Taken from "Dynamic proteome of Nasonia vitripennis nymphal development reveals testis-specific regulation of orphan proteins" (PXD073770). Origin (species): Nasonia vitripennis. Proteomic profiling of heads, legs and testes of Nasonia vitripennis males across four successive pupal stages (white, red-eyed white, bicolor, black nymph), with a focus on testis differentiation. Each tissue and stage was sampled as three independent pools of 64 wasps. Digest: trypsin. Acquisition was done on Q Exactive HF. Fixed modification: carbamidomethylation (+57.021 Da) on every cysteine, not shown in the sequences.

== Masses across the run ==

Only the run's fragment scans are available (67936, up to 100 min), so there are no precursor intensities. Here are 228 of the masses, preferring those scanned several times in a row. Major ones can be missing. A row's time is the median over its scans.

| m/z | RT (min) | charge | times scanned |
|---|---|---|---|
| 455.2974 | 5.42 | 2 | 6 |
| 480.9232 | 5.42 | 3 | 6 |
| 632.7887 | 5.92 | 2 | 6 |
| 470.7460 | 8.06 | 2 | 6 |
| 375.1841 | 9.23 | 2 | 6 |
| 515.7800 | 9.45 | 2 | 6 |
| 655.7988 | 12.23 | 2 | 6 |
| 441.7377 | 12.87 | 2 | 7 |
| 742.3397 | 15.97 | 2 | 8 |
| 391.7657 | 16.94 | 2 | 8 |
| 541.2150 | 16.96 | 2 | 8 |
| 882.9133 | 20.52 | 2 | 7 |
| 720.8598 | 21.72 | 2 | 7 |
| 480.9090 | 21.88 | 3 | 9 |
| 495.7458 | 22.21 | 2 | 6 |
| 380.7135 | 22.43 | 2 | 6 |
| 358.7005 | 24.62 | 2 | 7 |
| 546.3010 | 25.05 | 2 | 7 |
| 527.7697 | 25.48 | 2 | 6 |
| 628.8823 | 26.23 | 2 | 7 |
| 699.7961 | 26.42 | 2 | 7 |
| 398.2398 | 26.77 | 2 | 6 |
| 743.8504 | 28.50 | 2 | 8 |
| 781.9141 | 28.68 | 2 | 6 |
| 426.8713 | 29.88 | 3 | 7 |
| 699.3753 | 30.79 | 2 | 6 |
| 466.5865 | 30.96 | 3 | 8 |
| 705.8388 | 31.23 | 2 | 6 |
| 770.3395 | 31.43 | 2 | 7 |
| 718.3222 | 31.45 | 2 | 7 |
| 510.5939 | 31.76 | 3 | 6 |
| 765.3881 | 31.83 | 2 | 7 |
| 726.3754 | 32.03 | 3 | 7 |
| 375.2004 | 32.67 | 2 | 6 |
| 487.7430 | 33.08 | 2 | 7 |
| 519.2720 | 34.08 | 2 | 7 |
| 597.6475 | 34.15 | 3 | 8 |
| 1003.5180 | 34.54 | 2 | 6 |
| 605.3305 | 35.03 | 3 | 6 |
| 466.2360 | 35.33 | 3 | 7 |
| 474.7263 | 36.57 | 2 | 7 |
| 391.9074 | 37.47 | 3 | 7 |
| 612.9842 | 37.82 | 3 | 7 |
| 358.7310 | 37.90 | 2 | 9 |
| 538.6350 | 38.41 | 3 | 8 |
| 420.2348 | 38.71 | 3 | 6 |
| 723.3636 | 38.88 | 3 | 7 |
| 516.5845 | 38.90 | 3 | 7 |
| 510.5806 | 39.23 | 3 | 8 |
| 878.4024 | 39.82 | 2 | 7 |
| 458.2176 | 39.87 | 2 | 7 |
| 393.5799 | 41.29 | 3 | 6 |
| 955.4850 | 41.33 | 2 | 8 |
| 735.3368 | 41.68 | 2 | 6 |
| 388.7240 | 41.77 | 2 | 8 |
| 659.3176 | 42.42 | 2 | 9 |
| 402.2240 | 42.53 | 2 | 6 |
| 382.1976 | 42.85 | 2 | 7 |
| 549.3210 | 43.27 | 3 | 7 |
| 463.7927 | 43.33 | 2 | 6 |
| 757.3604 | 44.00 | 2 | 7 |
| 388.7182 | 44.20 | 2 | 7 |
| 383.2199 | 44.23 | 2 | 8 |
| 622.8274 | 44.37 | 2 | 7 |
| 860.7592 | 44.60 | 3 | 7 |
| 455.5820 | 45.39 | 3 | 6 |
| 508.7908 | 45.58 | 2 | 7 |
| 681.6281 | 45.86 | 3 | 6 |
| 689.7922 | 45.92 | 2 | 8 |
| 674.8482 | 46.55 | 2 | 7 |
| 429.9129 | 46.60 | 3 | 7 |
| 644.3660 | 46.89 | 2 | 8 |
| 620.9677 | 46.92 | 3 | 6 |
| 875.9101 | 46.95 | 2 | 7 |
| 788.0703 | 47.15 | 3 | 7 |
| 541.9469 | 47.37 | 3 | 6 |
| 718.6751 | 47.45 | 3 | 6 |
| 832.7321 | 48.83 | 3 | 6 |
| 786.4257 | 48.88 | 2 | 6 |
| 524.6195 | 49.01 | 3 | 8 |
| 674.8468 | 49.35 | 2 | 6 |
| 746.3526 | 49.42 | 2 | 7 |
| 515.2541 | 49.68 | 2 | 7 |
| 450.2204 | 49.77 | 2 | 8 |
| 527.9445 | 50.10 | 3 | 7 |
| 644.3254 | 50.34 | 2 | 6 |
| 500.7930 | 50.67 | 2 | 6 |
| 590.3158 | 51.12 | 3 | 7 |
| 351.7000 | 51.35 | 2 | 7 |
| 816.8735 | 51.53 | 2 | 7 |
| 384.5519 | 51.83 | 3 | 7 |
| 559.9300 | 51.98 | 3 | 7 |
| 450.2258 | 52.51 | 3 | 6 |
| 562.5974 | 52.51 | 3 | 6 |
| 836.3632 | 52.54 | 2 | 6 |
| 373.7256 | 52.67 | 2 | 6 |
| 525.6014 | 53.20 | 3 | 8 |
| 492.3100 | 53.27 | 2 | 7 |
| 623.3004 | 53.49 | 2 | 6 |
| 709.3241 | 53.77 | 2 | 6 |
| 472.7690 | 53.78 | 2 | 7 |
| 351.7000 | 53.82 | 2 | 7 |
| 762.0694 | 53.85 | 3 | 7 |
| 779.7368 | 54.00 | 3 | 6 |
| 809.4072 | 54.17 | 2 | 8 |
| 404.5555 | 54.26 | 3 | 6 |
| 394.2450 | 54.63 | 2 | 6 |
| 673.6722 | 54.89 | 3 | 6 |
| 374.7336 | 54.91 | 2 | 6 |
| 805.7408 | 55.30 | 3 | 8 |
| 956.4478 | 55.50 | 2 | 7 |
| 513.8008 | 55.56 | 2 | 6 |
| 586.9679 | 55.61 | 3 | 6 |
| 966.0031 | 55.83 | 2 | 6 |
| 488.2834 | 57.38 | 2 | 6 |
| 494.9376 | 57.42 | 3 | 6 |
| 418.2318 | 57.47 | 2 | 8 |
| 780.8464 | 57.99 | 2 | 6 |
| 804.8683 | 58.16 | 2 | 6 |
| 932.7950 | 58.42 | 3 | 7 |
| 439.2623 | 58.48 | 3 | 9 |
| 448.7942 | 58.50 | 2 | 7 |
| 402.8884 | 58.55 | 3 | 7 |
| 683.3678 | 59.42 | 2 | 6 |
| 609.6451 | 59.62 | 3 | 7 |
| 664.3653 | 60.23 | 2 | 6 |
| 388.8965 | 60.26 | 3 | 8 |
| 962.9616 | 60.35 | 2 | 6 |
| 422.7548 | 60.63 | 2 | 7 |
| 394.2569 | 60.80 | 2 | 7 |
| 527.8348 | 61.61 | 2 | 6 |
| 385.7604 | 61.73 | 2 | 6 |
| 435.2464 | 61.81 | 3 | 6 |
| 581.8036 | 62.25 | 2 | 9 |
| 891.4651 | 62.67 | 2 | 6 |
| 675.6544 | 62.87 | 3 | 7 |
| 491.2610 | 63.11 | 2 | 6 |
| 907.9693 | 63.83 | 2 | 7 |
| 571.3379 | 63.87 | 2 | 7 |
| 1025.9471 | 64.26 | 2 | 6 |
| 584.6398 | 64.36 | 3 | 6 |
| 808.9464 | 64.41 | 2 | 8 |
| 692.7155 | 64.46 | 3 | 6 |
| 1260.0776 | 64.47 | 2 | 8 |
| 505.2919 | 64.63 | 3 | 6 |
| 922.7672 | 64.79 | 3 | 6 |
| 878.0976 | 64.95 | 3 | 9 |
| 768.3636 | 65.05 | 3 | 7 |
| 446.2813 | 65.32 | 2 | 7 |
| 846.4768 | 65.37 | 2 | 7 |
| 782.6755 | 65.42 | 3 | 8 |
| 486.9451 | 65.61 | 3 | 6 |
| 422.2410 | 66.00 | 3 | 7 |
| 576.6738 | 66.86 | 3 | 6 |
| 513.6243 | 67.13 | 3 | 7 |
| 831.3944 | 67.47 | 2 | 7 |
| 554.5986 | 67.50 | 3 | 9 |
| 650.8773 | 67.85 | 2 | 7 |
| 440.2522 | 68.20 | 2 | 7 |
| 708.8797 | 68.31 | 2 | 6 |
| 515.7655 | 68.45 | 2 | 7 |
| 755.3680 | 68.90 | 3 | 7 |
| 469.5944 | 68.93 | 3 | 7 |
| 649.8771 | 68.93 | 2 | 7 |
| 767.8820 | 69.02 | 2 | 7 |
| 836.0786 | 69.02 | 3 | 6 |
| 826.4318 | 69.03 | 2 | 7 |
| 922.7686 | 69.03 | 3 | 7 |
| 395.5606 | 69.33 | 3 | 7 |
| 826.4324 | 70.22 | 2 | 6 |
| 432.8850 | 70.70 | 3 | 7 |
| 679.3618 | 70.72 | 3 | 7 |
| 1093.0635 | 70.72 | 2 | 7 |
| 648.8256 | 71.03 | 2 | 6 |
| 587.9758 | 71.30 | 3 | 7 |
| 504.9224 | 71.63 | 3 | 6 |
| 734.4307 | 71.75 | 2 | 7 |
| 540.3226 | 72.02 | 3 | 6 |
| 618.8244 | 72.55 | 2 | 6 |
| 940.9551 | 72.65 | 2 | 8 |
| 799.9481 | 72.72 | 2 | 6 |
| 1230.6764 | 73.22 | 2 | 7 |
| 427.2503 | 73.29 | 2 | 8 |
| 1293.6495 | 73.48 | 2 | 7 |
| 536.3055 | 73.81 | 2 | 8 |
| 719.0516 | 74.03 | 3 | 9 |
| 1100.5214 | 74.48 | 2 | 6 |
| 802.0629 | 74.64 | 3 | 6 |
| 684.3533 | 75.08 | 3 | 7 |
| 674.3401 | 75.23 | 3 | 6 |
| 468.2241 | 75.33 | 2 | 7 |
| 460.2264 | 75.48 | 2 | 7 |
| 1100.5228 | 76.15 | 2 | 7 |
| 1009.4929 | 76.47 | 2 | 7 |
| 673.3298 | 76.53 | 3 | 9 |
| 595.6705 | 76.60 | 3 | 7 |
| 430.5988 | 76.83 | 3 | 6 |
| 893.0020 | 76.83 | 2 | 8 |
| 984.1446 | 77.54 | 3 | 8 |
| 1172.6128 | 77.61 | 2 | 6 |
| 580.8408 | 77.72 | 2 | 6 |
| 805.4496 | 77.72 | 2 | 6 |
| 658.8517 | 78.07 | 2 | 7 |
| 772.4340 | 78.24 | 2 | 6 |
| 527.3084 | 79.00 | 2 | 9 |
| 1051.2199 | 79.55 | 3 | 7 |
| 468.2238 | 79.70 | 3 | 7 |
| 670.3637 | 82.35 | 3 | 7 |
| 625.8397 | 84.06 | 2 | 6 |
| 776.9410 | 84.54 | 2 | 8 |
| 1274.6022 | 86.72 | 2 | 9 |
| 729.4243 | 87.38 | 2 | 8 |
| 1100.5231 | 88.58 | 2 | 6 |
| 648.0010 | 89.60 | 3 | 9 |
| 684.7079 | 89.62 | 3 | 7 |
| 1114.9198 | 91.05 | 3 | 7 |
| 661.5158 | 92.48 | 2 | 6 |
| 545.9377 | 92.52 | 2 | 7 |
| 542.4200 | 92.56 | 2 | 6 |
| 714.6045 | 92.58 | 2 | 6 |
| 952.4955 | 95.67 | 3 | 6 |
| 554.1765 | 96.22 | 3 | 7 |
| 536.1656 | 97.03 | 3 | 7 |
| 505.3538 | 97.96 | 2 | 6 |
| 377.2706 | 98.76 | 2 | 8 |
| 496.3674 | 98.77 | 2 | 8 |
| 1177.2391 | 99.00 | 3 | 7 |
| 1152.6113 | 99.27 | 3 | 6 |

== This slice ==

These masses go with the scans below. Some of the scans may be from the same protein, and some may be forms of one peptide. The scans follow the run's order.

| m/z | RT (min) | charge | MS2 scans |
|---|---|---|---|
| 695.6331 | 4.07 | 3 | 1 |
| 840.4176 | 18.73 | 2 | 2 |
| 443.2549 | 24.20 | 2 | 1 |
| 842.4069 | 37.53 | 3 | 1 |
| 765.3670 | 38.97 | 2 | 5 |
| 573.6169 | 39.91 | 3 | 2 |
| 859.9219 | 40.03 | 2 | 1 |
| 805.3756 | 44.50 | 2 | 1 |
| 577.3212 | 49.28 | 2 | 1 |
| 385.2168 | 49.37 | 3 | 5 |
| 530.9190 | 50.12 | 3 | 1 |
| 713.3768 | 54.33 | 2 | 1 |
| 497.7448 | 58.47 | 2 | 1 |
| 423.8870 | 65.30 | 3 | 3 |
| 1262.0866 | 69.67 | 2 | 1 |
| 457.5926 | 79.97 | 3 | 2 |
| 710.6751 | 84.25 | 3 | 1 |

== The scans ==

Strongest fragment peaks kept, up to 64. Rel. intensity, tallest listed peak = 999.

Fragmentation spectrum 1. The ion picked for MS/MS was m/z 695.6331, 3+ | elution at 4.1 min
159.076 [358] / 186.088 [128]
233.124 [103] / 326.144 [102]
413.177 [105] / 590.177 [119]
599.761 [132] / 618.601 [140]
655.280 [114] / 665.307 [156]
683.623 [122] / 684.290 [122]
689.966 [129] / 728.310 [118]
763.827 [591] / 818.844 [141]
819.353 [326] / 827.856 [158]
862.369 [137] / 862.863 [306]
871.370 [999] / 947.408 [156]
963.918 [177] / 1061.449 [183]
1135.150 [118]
Annotation:
y7+	665.307
y11+	1061.449
y12++	599.761
y14++	728.310
y15++	763.827
y16++	827.856
y17++	871.370
y19++	963.918
b2+	159.076
y13-NH3++	655.280
y16-H2O++	818.844
y16-NH3++	819.353
y17-H2O++	862.369
y17-NH3++	862.863
b4-H2O+	326.144
b5-H2O+	413.177
precursor-NH3+++	689.966
GQ internal	186.088
Top hit: GTGQSQAEQHDSGHSGSSAEK
How sure: 90%
Competing matches: nothing close
Source protein: Midasin (A0A7M7IN47)

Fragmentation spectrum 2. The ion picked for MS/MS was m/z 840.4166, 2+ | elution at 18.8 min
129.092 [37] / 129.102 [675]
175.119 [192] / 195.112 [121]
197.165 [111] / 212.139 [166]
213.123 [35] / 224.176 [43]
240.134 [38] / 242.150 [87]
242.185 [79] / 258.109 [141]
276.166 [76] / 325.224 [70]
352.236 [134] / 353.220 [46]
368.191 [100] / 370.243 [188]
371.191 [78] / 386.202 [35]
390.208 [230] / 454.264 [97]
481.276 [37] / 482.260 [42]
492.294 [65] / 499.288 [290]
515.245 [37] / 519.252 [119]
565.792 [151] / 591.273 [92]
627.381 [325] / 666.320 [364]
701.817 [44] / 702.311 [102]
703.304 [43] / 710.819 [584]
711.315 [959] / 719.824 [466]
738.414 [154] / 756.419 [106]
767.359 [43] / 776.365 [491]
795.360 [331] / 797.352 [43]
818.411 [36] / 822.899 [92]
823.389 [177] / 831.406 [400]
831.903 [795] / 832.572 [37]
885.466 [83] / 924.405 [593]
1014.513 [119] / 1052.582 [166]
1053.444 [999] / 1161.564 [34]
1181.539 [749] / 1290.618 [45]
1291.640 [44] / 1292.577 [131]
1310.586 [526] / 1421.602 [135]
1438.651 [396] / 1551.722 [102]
Annotation: none
Top hit: none found

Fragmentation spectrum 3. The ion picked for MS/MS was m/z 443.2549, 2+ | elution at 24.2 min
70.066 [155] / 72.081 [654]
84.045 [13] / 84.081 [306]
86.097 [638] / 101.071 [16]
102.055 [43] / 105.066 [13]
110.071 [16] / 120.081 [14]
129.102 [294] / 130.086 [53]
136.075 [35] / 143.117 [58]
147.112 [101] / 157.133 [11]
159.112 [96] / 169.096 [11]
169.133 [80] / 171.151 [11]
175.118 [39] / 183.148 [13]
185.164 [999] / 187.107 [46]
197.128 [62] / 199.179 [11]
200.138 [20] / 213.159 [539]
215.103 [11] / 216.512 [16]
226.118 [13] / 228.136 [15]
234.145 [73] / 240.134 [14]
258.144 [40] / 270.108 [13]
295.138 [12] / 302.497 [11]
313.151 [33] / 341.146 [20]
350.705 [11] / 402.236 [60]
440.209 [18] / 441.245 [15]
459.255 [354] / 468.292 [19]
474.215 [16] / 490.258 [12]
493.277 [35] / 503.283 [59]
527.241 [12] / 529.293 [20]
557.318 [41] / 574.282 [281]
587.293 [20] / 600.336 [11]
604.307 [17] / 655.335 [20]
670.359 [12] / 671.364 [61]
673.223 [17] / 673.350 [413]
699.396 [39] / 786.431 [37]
Annotation:
y1+	147.112
y2+	234.145
y4+	402.236
y5+	459.255
y6+	574.282
y7+	673.350
y8+	786.431
b2+	213.159
y1-H2O+	129.102
y1-NH3+	130.086
y5-H2O+	441.245
y7-H2O+	655.335
a2+	185.164
PA internal	169.096
VD-CO internal	187.107
VD internal	215.103
GPA internal	226.118
DGP internal	270.108
GPAS internal	313.151
DGPA internal	341.146
imm P	70.066
imm V	72.081
imm K-NH3	84.081
imm L/I	86.097
Top hit: VLVDGPASK
How sure: 99%
Competing matches: nothing close
Source protein: Large ribosomal subunit protein eL14 (A0A7M7QFP8)

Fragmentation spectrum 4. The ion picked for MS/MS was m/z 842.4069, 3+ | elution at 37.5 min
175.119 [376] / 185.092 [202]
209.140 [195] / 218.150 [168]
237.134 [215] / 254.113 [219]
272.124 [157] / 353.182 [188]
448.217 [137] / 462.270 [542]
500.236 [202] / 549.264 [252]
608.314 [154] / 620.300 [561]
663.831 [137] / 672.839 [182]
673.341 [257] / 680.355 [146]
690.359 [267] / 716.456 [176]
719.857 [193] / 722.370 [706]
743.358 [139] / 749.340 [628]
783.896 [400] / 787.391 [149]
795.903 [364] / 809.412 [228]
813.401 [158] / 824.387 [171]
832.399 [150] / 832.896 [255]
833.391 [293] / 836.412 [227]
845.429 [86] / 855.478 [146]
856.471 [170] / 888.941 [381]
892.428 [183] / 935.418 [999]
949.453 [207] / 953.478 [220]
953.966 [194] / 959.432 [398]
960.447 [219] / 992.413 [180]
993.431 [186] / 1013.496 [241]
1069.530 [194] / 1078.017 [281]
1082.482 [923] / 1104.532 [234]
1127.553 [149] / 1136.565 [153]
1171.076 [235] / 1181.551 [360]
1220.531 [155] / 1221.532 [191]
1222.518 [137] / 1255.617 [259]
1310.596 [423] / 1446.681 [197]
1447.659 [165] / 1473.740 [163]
Annotation: none
Top hit: unknown

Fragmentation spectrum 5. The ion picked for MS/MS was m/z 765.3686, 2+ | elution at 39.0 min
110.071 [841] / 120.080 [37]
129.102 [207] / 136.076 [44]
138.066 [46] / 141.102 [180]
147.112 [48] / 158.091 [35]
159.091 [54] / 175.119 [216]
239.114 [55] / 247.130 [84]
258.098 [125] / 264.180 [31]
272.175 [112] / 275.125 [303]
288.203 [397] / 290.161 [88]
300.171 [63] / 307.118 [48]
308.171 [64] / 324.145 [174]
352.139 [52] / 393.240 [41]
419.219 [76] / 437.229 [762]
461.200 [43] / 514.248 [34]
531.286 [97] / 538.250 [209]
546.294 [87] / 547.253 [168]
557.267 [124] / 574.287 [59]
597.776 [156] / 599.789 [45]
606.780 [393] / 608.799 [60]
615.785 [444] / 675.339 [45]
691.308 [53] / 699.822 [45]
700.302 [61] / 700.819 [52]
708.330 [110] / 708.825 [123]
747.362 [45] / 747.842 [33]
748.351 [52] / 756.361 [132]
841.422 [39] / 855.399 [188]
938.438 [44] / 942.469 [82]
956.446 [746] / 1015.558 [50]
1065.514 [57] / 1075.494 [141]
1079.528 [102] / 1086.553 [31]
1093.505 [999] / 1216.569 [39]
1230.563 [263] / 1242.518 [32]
Annotation: none
Top hit: not identified

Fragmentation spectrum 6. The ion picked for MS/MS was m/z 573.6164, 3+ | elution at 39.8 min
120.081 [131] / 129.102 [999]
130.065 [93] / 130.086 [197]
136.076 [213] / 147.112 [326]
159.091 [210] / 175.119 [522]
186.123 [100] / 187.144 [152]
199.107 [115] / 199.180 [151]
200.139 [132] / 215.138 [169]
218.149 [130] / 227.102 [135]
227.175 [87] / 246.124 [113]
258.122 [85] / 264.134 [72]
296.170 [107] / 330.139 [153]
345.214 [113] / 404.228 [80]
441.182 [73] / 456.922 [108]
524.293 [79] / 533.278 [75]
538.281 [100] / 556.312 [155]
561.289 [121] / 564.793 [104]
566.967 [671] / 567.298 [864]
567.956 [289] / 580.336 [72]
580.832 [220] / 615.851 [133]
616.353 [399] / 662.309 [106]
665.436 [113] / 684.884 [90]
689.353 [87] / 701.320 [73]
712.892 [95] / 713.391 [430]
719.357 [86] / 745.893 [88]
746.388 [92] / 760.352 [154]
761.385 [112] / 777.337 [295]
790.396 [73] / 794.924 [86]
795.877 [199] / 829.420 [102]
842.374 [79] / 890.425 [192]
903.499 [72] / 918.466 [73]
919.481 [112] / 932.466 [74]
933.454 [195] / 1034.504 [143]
Annotation:
y1+	147.112
y2+	218.149
y3+	404.228
y4+	533.278
y5+	662.309
y6+	777.337
y7+	890.425
y9++	538.281
y12++	760.352
y13++	795.877
b2+	200.139
b6+	701.320
b7+	829.420
y1-H2O+	129.102
y1-NH3+	130.086
imm W	159.091
Top hit: KAWEEGKIDEEWAK
How sure: 99%
Competing matches: nothing close
Source protein: Large ribosomal subunit protein eL14 (A0A7M7QFP8)

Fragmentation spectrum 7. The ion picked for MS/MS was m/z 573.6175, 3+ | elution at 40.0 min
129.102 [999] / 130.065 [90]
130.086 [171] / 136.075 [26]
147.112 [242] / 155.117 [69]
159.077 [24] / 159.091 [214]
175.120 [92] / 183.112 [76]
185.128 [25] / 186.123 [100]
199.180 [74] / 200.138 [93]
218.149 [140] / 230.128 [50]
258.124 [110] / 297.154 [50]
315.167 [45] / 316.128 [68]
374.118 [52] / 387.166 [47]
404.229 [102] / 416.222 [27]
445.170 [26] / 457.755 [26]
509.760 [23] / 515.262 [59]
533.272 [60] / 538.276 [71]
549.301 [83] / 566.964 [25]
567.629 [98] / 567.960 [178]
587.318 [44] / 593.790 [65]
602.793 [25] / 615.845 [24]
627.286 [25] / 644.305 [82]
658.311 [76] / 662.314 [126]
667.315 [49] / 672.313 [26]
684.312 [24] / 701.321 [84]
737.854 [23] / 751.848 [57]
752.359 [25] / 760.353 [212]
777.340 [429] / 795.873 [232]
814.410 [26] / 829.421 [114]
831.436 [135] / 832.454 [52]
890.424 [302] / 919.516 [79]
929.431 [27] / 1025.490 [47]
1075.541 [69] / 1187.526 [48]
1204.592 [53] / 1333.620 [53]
Same precursor as scan 6 and at about the same time. The peaks in common include that scan's y3+, y4+, y5+, y6+, y7+, y9++, y12++ and y13++.
Annotation:
y1+	147.112
y2+	218.149
y3+	404.229
y4+	533.272
y5+	662.314
y6+	777.340
y7+	890.424
y8++	509.760
y9+	1075.541
y9++	538.276
y10+	1204.592
y10++	602.793
y11+	1333.620
y11++	667.315
y12++	760.353
y13++	795.873
b2+	200.138
b4+	515.262
b5+	644.305
b6+	701.321
b7+	829.421
b10++	593.790
b11++	658.311
y1-H2O+	129.102
y1-NH3+	130.086
y12-NH3++	751.848
b2-NH3+	183.112
b5-NH3+	627.286
GK internal	186.123
AW-CO internal	230.128
AW internal	258.124
EGK-H2O internal	297.154
EGK internal	315.167
WE internal	316.128
DEE internal	374.118
AWE internal	387.166
WEE internal	445.170
imm W	159.091
Top hit: KAWEEGKIDEEWAK
How sure: 99%
Competing matches: nothing close
Source protein: Large ribosomal subunit protein eL14 (A0A7M7QFP8)

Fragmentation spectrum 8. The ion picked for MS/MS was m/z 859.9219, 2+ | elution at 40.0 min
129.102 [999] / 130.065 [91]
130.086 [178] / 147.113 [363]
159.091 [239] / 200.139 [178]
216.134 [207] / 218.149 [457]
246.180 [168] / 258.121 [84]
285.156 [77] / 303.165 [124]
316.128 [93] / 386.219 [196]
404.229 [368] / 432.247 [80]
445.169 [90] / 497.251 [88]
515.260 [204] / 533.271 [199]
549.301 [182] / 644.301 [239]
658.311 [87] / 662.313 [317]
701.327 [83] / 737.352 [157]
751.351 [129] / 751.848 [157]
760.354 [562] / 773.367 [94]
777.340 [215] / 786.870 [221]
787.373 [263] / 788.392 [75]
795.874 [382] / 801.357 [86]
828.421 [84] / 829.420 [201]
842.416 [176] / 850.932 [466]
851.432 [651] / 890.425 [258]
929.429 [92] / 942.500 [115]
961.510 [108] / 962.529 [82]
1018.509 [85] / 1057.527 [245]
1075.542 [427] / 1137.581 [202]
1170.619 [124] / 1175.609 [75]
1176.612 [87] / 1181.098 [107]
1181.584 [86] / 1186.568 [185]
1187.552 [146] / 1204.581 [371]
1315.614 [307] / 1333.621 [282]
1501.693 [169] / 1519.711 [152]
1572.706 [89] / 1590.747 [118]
Same neutral mass as scan 7, in a different charge state and at about the same time. The peaks in common include scan 7's y5+, y6+, y7+, y9+, y10+, y11+, y12++ and y13++.
Annotation:
y1+	147.113
y2+	218.149
y3+	404.229
y4+	533.271
y5+	662.313
y6+	777.340
y7+	890.425
y8+	1018.509
y9+	1075.542
y10+	1204.581
y11+	1333.621
y12+	1519.711
y12++	760.354
y13+	1590.747
y13++	795.874
b2+	200.139
b3+	386.219
b4+	515.260
b5+	644.301
b6+	701.327
b7+	829.420
b8+	942.500
b9+	1057.527
b10+	1186.568
b11+	1315.614
b11++	658.311
b12+	1501.693
b12++	751.351
b13++	786.870
y1-H2O+	129.102
y1-NH3+	130.086
y10-NH3+	1187.552
y12-NH3++	751.848
b4-H2O+	497.251
AW internal	258.121
WE internal	316.128
WEE internal	445.169
imm W	159.091
b13++ 13C	787.373
Top hit: KAWEEGKIDEEWAK
How sure: 99%
Competing matches: nothing close
Source protein: Large ribosomal subunit protein eL14 (A0A7M7QFP8)

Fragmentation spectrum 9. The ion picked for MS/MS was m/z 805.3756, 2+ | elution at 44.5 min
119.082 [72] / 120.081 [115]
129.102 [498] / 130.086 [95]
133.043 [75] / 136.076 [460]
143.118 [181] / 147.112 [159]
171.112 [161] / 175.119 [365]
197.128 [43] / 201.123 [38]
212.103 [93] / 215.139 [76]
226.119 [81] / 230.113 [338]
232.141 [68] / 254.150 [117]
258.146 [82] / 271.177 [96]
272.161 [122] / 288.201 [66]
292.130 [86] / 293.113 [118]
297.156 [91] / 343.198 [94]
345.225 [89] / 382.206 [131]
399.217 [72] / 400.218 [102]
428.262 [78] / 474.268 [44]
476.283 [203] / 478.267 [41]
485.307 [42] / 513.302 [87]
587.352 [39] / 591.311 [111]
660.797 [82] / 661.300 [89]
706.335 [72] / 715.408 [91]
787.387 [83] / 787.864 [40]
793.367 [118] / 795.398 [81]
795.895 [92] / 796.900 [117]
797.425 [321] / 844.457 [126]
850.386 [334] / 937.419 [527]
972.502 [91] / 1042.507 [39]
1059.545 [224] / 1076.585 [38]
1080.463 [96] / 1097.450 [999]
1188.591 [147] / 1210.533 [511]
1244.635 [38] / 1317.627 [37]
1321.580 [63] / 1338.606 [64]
Annotation:
y1+	175.119
y2+	288.201
y4+	476.283
y5+	591.311
y6+	706.335
y7+	793.367
y8+	850.386
y9+	937.419
y10+	1097.450
y11+	1210.533
y12+	1338.606
b2+	171.112
b3+	272.161
b4+	400.218
b5+	513.302
y2-NH3+	271.177
y12-NH3+	1321.580
y12-H2O++	660.797
b3-H2O+	254.150
b4-H2O+	382.206
a2+	143.118
a5+	485.307
LT-H2O internal	197.128
TQ-H2O internal	212.103
LT internal	215.139
TQ internal	230.113
LTQ internal	343.198
imm C(cam)	133.043
y12-H2O++ 13C	661.300
Top hit: GLTQLCSGSDDSTIR
How sure: 99%
Competing matches: nothing close
Source protein: U5 small nuclear ribonucleoprotein 40 kDa protein (A0A7M7QIF5)

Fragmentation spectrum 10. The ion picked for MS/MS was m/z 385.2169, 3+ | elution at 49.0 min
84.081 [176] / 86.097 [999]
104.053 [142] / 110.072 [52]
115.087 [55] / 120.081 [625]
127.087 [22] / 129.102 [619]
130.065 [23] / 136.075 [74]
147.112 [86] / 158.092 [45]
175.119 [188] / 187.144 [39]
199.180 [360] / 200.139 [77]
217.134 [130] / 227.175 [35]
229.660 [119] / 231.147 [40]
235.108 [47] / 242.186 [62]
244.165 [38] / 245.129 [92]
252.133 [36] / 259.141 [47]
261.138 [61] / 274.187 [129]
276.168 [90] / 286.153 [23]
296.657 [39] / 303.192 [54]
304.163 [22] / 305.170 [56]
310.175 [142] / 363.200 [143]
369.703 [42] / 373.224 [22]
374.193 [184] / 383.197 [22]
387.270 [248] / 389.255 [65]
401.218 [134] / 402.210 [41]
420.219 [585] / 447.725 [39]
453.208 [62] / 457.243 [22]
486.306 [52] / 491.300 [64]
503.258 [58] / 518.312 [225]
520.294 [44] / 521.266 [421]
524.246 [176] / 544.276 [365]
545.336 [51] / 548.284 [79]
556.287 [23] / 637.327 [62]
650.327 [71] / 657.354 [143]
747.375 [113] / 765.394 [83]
Annotation:
y1+	175.119
y2+	276.168
y3+	363.200
y4+	420.219
y5+	521.266
y5++	261.138
y7+	765.394
y7++	383.197
b2+	242.186
b3+	389.255
b4+	486.306
y1-NH3+	158.092
y2-NH3+	259.141
y4-H2O+	402.210
y5-H2O+	503.258
y5-H2O++	252.133
y6-H2O+	650.327
y7-H2O+	747.375
y7-H2O++	374.193
y8-H2O++	447.725
FP-CO internal	217.134
FP internal	245.129
KFP internal	373.224
KFPF internal	520.294
imm K-NH3	84.081
imm L/I	86.097
imm F	120.081
Top hit: LKFPFTGSTR
How sure: 99%
Competing matches: nothing close
Source protein: Large ribosomal subunit protein eL14 (A0A7M7QFP8)
Probable second peptide in the scan: SLHDAIMIVR (3+, m/z 385.55): y2+ 274.187, y3+ 387.270, b4+ 453.208, y4+ 518.312, b5+ 524.246, b6+ 637.327

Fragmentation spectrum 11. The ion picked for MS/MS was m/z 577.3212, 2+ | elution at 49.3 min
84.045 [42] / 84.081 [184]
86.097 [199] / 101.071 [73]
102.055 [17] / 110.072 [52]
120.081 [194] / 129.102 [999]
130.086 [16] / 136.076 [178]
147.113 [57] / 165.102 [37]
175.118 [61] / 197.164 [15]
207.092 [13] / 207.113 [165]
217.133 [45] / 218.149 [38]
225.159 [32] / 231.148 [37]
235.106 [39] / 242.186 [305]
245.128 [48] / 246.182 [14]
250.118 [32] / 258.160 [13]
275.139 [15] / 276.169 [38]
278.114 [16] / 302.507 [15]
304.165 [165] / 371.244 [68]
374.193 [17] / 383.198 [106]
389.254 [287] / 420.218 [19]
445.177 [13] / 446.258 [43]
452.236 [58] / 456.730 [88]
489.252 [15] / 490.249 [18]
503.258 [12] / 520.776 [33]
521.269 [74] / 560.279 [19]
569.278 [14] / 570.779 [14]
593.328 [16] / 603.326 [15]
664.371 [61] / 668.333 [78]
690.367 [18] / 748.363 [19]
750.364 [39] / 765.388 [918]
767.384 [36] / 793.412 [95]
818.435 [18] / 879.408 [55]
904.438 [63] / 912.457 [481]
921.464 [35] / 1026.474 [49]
Same neutral mass as scan 10, at another charge and at about the same time. Shared peaks include that scan's b2+, b3+, y1+, y2+, y4+, y5+, y7+ and y7++.
Annotation:
y1+	175.118
y2+	276.169
y4+	420.218
y5+	521.269
y6+	668.333
y7+	765.388
y7++	383.198
y8+	912.457
y8++	456.730
y9++	520.776
b2+	242.186
b3+	389.254
y2-H2O+	258.160
y5-H2O+	503.258
y7-NH3+	748.363
y7-H2O++	374.193
b2-NH3+	225.159
b3-H2O+	371.244
FP-CO internal	217.133
FP internal	245.128
imm K-NH3	84.081
imm L/I	86.097
imm F	120.081
Top hit: LKFPFTGSTR
How sure: 99%
Competing matches: nothing close
Source protein: Large ribosomal subunit protein eL14 (A0A7M7QFP8)
Probable second peptide in the scan: AYQEAFDIAK (2+, m/z 578.29): y1+ 147.113, y2+ 218.149, b2+ 235.106, y4+ 446.258, y5+ 593.328, y7+ 793.412, y8+ 921.464

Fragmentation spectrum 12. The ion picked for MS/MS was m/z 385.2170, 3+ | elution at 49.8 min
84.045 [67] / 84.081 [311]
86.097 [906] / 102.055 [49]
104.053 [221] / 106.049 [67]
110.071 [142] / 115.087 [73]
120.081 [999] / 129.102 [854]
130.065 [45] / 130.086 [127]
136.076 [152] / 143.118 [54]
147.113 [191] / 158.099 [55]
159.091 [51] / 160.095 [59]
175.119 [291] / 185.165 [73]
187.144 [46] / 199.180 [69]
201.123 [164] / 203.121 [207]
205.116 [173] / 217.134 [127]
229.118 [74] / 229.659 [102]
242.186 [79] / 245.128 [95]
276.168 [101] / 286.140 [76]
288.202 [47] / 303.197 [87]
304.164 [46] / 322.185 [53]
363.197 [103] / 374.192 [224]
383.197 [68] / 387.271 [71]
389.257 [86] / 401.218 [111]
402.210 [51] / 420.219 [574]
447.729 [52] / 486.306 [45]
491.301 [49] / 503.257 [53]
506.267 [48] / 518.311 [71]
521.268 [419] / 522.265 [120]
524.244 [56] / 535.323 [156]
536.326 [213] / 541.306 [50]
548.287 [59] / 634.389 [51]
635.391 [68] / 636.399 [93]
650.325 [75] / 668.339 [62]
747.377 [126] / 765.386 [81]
Same precursor as scan 10. Recurring here: that scan's b4+, y1+, y2+, y3+, y4+, y5+, y7+ and y7++.
Annotation:
y1+	175.119
y2+	276.168
y3+	363.197
y4+	420.219
y5+	521.268
y6+	668.339
y7+	765.386
y7++	383.197
b2+	242.186
b3+	389.257
b4+	486.306
y4-H2O+	402.210
y5-H2O+	503.257
y6-H2O+	650.325
y7-H2O+	747.377
y7-H2O++	374.192
y8-H2O++	447.729
FP-CO internal	217.134
FP internal	245.128
imm K-NH3	84.081
imm L/I	86.097
imm F	120.081
Top hit: LKFPFTGSTR
How sure: 99%
Competing matches: nothing close
Source protein: Large ribosomal subunit protein eL14 (A0A7M7QFP8)

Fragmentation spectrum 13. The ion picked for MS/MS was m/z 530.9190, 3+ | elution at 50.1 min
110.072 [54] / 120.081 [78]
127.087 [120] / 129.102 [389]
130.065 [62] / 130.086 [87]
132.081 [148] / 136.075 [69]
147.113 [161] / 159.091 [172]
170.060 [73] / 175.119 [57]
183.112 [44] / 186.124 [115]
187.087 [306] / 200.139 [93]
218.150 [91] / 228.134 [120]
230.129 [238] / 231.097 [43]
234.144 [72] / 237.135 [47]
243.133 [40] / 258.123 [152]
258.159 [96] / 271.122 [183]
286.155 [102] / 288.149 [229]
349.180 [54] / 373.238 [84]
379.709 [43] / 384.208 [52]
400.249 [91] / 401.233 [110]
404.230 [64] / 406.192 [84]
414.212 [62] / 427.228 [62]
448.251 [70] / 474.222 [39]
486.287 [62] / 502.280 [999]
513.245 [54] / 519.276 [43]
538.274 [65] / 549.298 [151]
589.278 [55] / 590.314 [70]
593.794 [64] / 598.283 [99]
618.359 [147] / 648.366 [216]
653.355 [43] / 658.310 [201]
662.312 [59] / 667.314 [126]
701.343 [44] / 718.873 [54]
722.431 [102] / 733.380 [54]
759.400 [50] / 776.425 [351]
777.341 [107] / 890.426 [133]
Against scan 6, the neutral mass is about 128.09 Da lighter. Shared peaks include that scan's y1+, y2+, y3+, y5+, y6+, y7+ and y9++.
Annotation:
y1+	147.113
y2+	218.150
y3+	404.230
y5+	662.312
y6+	777.341
y7+	890.426
y9++	538.274
y11++	667.314
b2+	258.123
y1-H2O+	129.102
y1-NH3+	130.086
y2-H2O+	200.139
y10-H2O++	593.794
y11-H2O++	658.310
a2+	230.129
imm W	159.091
Top hit: AWEEGKIDEEWAK
How sure: 99%
Competing matches: nothing close
Source protein: Large ribosomal subunit protein eL14 (A0A7M7QFP8)
Probable second peptide in the scan: VWQVSISSR (2+, m/z 531.29): y1+ 175.119, b2+ 286.155, y3+ 349.180, b3+ 414.212, y5+ 549.298, y6+ 648.366, y7+ 776.425

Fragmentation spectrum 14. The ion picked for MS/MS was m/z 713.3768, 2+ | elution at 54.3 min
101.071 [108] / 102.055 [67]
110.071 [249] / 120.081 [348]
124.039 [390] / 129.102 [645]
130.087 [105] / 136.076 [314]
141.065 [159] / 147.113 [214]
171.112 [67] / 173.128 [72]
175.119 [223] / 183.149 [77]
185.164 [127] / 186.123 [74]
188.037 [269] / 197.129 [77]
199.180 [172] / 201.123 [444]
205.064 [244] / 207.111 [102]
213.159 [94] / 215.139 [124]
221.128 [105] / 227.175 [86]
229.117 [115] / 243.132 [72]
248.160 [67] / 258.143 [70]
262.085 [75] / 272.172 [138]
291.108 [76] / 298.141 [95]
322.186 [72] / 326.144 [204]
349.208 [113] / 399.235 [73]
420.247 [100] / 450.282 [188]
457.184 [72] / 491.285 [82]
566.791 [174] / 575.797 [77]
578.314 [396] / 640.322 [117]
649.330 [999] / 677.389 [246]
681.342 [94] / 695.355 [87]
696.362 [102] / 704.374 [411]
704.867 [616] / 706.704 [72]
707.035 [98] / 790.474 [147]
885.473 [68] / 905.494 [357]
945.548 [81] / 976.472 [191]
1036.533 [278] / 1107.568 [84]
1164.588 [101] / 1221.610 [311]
Annotation:
y1+	147.113
y3+	450.282
b3+	399.235
b8+	976.472
b9++	566.791
b10++	640.322
y1-H2O+	129.102
y1-NH3+	130.087
y5-NH3+	695.355
b6-H2O+	696.362
precursor-H2O++	704.374
precursor-NH3++	704.867
imm E	102.055
imm F	120.081
Top hit: RLELSDFDRFK
How sure: 90%
Competing matches: nothing close
Source protein: Large ribosomal subunit protein eL14 (A0A7M7QFP8)
Probable second peptide in the scan: GM(+15.99)GGAMDLVSAATTK (2+, m/z 713.34): b2+ 205.064, y2+ 248.160, b3+ 262.085, y3+ 349.208, y4+ 420.247, y5+ 491.285, y6+ 578.314, y9+ 905.494, y10+ 1036.533, y11+ 1107.568, y12+ 1164.588, y13+ 1221.610

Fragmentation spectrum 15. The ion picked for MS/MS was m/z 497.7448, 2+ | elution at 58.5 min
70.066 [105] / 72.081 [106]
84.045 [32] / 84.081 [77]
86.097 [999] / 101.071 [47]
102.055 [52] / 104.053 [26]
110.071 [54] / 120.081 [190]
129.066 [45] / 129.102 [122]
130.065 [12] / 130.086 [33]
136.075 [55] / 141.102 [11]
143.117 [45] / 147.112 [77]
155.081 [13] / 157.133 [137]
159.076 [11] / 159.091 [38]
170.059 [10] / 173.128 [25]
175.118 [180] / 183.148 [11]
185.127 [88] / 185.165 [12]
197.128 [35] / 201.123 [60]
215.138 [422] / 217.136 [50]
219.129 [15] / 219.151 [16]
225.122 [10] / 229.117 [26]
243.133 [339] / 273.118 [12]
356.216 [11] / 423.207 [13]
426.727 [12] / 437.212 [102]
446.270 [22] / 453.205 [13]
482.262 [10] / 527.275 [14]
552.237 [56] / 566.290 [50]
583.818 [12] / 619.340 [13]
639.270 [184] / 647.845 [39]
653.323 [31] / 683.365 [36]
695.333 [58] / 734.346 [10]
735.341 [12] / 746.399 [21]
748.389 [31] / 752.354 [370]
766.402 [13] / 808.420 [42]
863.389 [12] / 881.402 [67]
Annotation:
y1+	175.118
y3+	437.212
y4+	552.237
y5+	639.270
y6+	752.354
y7+	881.402
b2+	243.133
b3+	356.216
y2-NH3+	273.118
y6-H2O+	734.346
y7-H2O+	863.389
b2-H2O+	225.122
a2+	215.138
LS-CO internal	173.128
LS internal	201.123
imm E-H2O	84.045
imm L/I	86.097
imm E	102.055
imm F	120.081
Top hit: LELSDFDR
How sure: 99%
Competing matches: nothing close
Source protein: Large ribosomal subunit protein eL14 (A0A7M7QFP8)
Probable second peptide in the scan: ALLEIYDR (2+, m/z 496.77): b2+ 185.127, y3+ 453.205, y4+ 566.290, y5+ 695.333, y6+ 808.420

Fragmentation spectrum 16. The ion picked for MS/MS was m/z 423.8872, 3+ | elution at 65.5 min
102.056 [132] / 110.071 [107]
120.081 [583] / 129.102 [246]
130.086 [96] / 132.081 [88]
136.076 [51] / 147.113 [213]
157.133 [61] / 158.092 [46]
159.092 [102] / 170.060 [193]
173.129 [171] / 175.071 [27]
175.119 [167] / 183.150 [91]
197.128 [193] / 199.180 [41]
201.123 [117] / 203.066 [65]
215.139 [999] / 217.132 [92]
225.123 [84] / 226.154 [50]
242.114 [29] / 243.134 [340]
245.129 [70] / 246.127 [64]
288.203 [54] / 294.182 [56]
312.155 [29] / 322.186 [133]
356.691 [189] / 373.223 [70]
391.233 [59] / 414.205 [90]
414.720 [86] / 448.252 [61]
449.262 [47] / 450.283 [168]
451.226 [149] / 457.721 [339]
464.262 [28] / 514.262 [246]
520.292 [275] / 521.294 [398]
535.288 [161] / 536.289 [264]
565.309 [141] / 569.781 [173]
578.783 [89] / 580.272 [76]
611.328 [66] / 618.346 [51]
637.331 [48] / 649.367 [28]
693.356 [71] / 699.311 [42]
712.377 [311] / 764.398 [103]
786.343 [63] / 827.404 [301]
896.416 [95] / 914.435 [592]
Compared with scan 14, the neutral mass is about 156.10 Da lighter. Recurring here: that scan's y1+ and y3+. Shifted by that mass: scan 14's b3+ to 243.134 (b2+ here).
Annotation:
y1+	147.113
y2+	294.182
y3+	450.283
y4+	565.309
y5+	712.377
y5++	356.691
y6+	827.404
y6++	414.205
y7+	914.435
y7++	457.721
y8++	514.262
y9++	578.783
b2+	243.134
y1-H2O+	129.102
y1-NH3+	130.086
y3-NH3++	217.132
y7-H2O+	896.416
y9-H2O++	569.781
b2-H2O+	225.123
a2+	215.139
LS-CO internal	173.129
SD-CO internal	175.071
LS internal	201.123
SD internal	203.066
imm E	102.056
imm F	120.081
Top hit: LELSDFDRFK
How sure: 99%
Competing matches: nothing close
Source protein: Large ribosomal subunit protein eL14 (A0A7M7QFP8)

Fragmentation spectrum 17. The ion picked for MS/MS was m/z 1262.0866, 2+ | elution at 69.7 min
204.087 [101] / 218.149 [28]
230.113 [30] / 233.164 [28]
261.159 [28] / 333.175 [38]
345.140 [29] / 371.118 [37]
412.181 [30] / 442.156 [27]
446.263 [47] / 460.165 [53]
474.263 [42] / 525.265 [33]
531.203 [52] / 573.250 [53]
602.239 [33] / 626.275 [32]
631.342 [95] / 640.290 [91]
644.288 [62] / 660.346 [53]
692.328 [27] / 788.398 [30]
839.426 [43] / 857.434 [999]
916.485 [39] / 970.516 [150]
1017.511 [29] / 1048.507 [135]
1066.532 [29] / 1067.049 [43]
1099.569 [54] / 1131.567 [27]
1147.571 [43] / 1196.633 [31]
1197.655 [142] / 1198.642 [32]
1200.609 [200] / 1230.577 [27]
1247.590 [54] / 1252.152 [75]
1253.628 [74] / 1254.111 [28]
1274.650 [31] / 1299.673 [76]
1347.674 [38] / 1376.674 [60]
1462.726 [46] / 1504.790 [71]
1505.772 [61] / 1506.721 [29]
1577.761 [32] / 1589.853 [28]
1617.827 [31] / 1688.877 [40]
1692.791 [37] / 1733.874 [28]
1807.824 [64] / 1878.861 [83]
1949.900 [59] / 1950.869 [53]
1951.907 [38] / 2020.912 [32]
Annotation: none
Top hit: none found

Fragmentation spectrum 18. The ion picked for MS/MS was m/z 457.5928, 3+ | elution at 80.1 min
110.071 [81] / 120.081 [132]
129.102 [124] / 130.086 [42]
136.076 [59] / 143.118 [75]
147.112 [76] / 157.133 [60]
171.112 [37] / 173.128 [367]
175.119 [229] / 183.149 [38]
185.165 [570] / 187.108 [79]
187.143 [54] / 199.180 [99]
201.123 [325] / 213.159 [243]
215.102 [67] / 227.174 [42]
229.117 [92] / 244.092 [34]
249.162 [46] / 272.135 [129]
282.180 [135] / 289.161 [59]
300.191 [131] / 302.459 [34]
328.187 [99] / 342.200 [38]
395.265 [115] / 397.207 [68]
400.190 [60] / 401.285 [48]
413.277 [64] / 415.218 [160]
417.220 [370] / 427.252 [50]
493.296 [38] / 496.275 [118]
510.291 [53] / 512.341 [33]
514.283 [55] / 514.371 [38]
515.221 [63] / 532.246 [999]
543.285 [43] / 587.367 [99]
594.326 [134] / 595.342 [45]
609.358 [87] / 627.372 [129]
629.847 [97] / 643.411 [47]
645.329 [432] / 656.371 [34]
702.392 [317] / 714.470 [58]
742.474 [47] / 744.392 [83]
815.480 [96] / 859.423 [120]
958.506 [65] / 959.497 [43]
Annotation:
y1+	175.119
y2+	289.161
y3+	417.220
y4+	532.246
y5+	645.329
y6+	744.392
y7+	859.423
y8+	958.506
b2+	213.159
b3+	300.191
b4+	413.277
b5+	512.341
b6+	627.372
y2-NH3+	272.135
y3-NH3+	400.190
y4-NH3+	515.221
b3-H2O+	282.180
b4-H2O+	395.265
b6-H2O+	609.358
a2+	185.165
SI-CO internal	173.128
VS internal	187.108
SI internal	201.123
VD internal	215.102
ID internal	229.117
DQ internal	244.092
IVD internal	328.187
SIVD internal	415.218
IVDV internal	427.252
Top hit: LVSIVDVIDQNR
How sure: 99%
Competing matches: nothing close
Source protein: Large ribosomal subunit protein eL14 (A0A7M7QFP8)

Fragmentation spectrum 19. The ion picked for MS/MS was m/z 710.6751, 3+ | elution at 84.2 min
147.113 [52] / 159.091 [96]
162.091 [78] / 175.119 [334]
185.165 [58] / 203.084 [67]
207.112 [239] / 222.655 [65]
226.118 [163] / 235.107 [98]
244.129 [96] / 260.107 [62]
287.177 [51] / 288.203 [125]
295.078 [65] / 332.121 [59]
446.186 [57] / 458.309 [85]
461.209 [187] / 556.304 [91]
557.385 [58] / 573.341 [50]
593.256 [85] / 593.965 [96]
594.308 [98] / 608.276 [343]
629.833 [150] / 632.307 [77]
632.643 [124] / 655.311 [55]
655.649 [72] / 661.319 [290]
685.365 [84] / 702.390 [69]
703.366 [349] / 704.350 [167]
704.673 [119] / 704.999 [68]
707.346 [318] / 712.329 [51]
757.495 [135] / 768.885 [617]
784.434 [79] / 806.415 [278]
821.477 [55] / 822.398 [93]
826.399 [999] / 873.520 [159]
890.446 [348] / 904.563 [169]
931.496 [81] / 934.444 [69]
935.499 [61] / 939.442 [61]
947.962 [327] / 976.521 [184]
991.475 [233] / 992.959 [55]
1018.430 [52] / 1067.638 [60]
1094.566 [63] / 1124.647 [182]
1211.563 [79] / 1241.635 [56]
Annotation: none
Top hit: unassigned

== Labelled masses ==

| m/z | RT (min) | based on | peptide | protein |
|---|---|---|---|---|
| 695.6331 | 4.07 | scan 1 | GTGQSQAEQHDSGHSGSSAEK | Midasin (A0A7M7IN47) |
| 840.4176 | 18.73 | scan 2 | no label | - |
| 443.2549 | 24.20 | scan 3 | VLVDGPASK | Large ribosomal subunit protein eL14 (A0A7M7QFP8) |
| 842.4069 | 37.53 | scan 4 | no label | - |
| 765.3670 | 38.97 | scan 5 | no label | - |
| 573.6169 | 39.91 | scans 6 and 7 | KAWEEGKIDEEWAK | Large ribosomal subunit protein eL14 (A0A7M7QFP8) |
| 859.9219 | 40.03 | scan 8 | KAWEEGKIDEEWAK | Large ribosomal subunit protein eL14 (A0A7M7QFP8) |
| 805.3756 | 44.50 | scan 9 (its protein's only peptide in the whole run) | GLTQLCSGSDDSTIR | U5 small nuclear ribonucleoprotein 40 kDa protein (A0A7M7QIF5) (rests on one peptide) |
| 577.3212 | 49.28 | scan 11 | LKFPFTGSTR | Large ribosomal subunit protein eL14 (A0A7M7QFP8) |
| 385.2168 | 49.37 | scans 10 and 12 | LKFPFTGSTR | Large ribosomal subunit protein eL14 (A0A7M7QFP8) |
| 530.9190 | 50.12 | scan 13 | AWEEGKIDEEWAK | Large ribosomal subunit protein eL14 (A0A7M7QFP8) |
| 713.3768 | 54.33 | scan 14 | RLELSDFDRFK | Large ribosomal subunit protein eL14 (A0A7M7QFP8) |
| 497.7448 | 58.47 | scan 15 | LELSDFDR | Large ribosomal subunit protein eL14 (A0A7M7QFP8) |
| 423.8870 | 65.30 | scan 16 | LELSDFDRFK | Large ribosomal subunit protein eL14 (A0A7M7QFP8) |
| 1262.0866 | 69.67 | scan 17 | no label | - |
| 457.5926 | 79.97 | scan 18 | LVSIVDVIDQNR | Large ribosomal subunit protein eL14 (A0A7M7QFP8) |
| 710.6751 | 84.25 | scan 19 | no label | - |

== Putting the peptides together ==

- Scans 3, 6, 7, 8, 10, 11, 12, 13, 14, 15, 16 and 18: 8 peptides of Large ribosomal subunit protein eL14 (A0A7M7QFP8). These scans cover residues 24-44, 62-71, 75-88 and 101-111 of its 156 residues.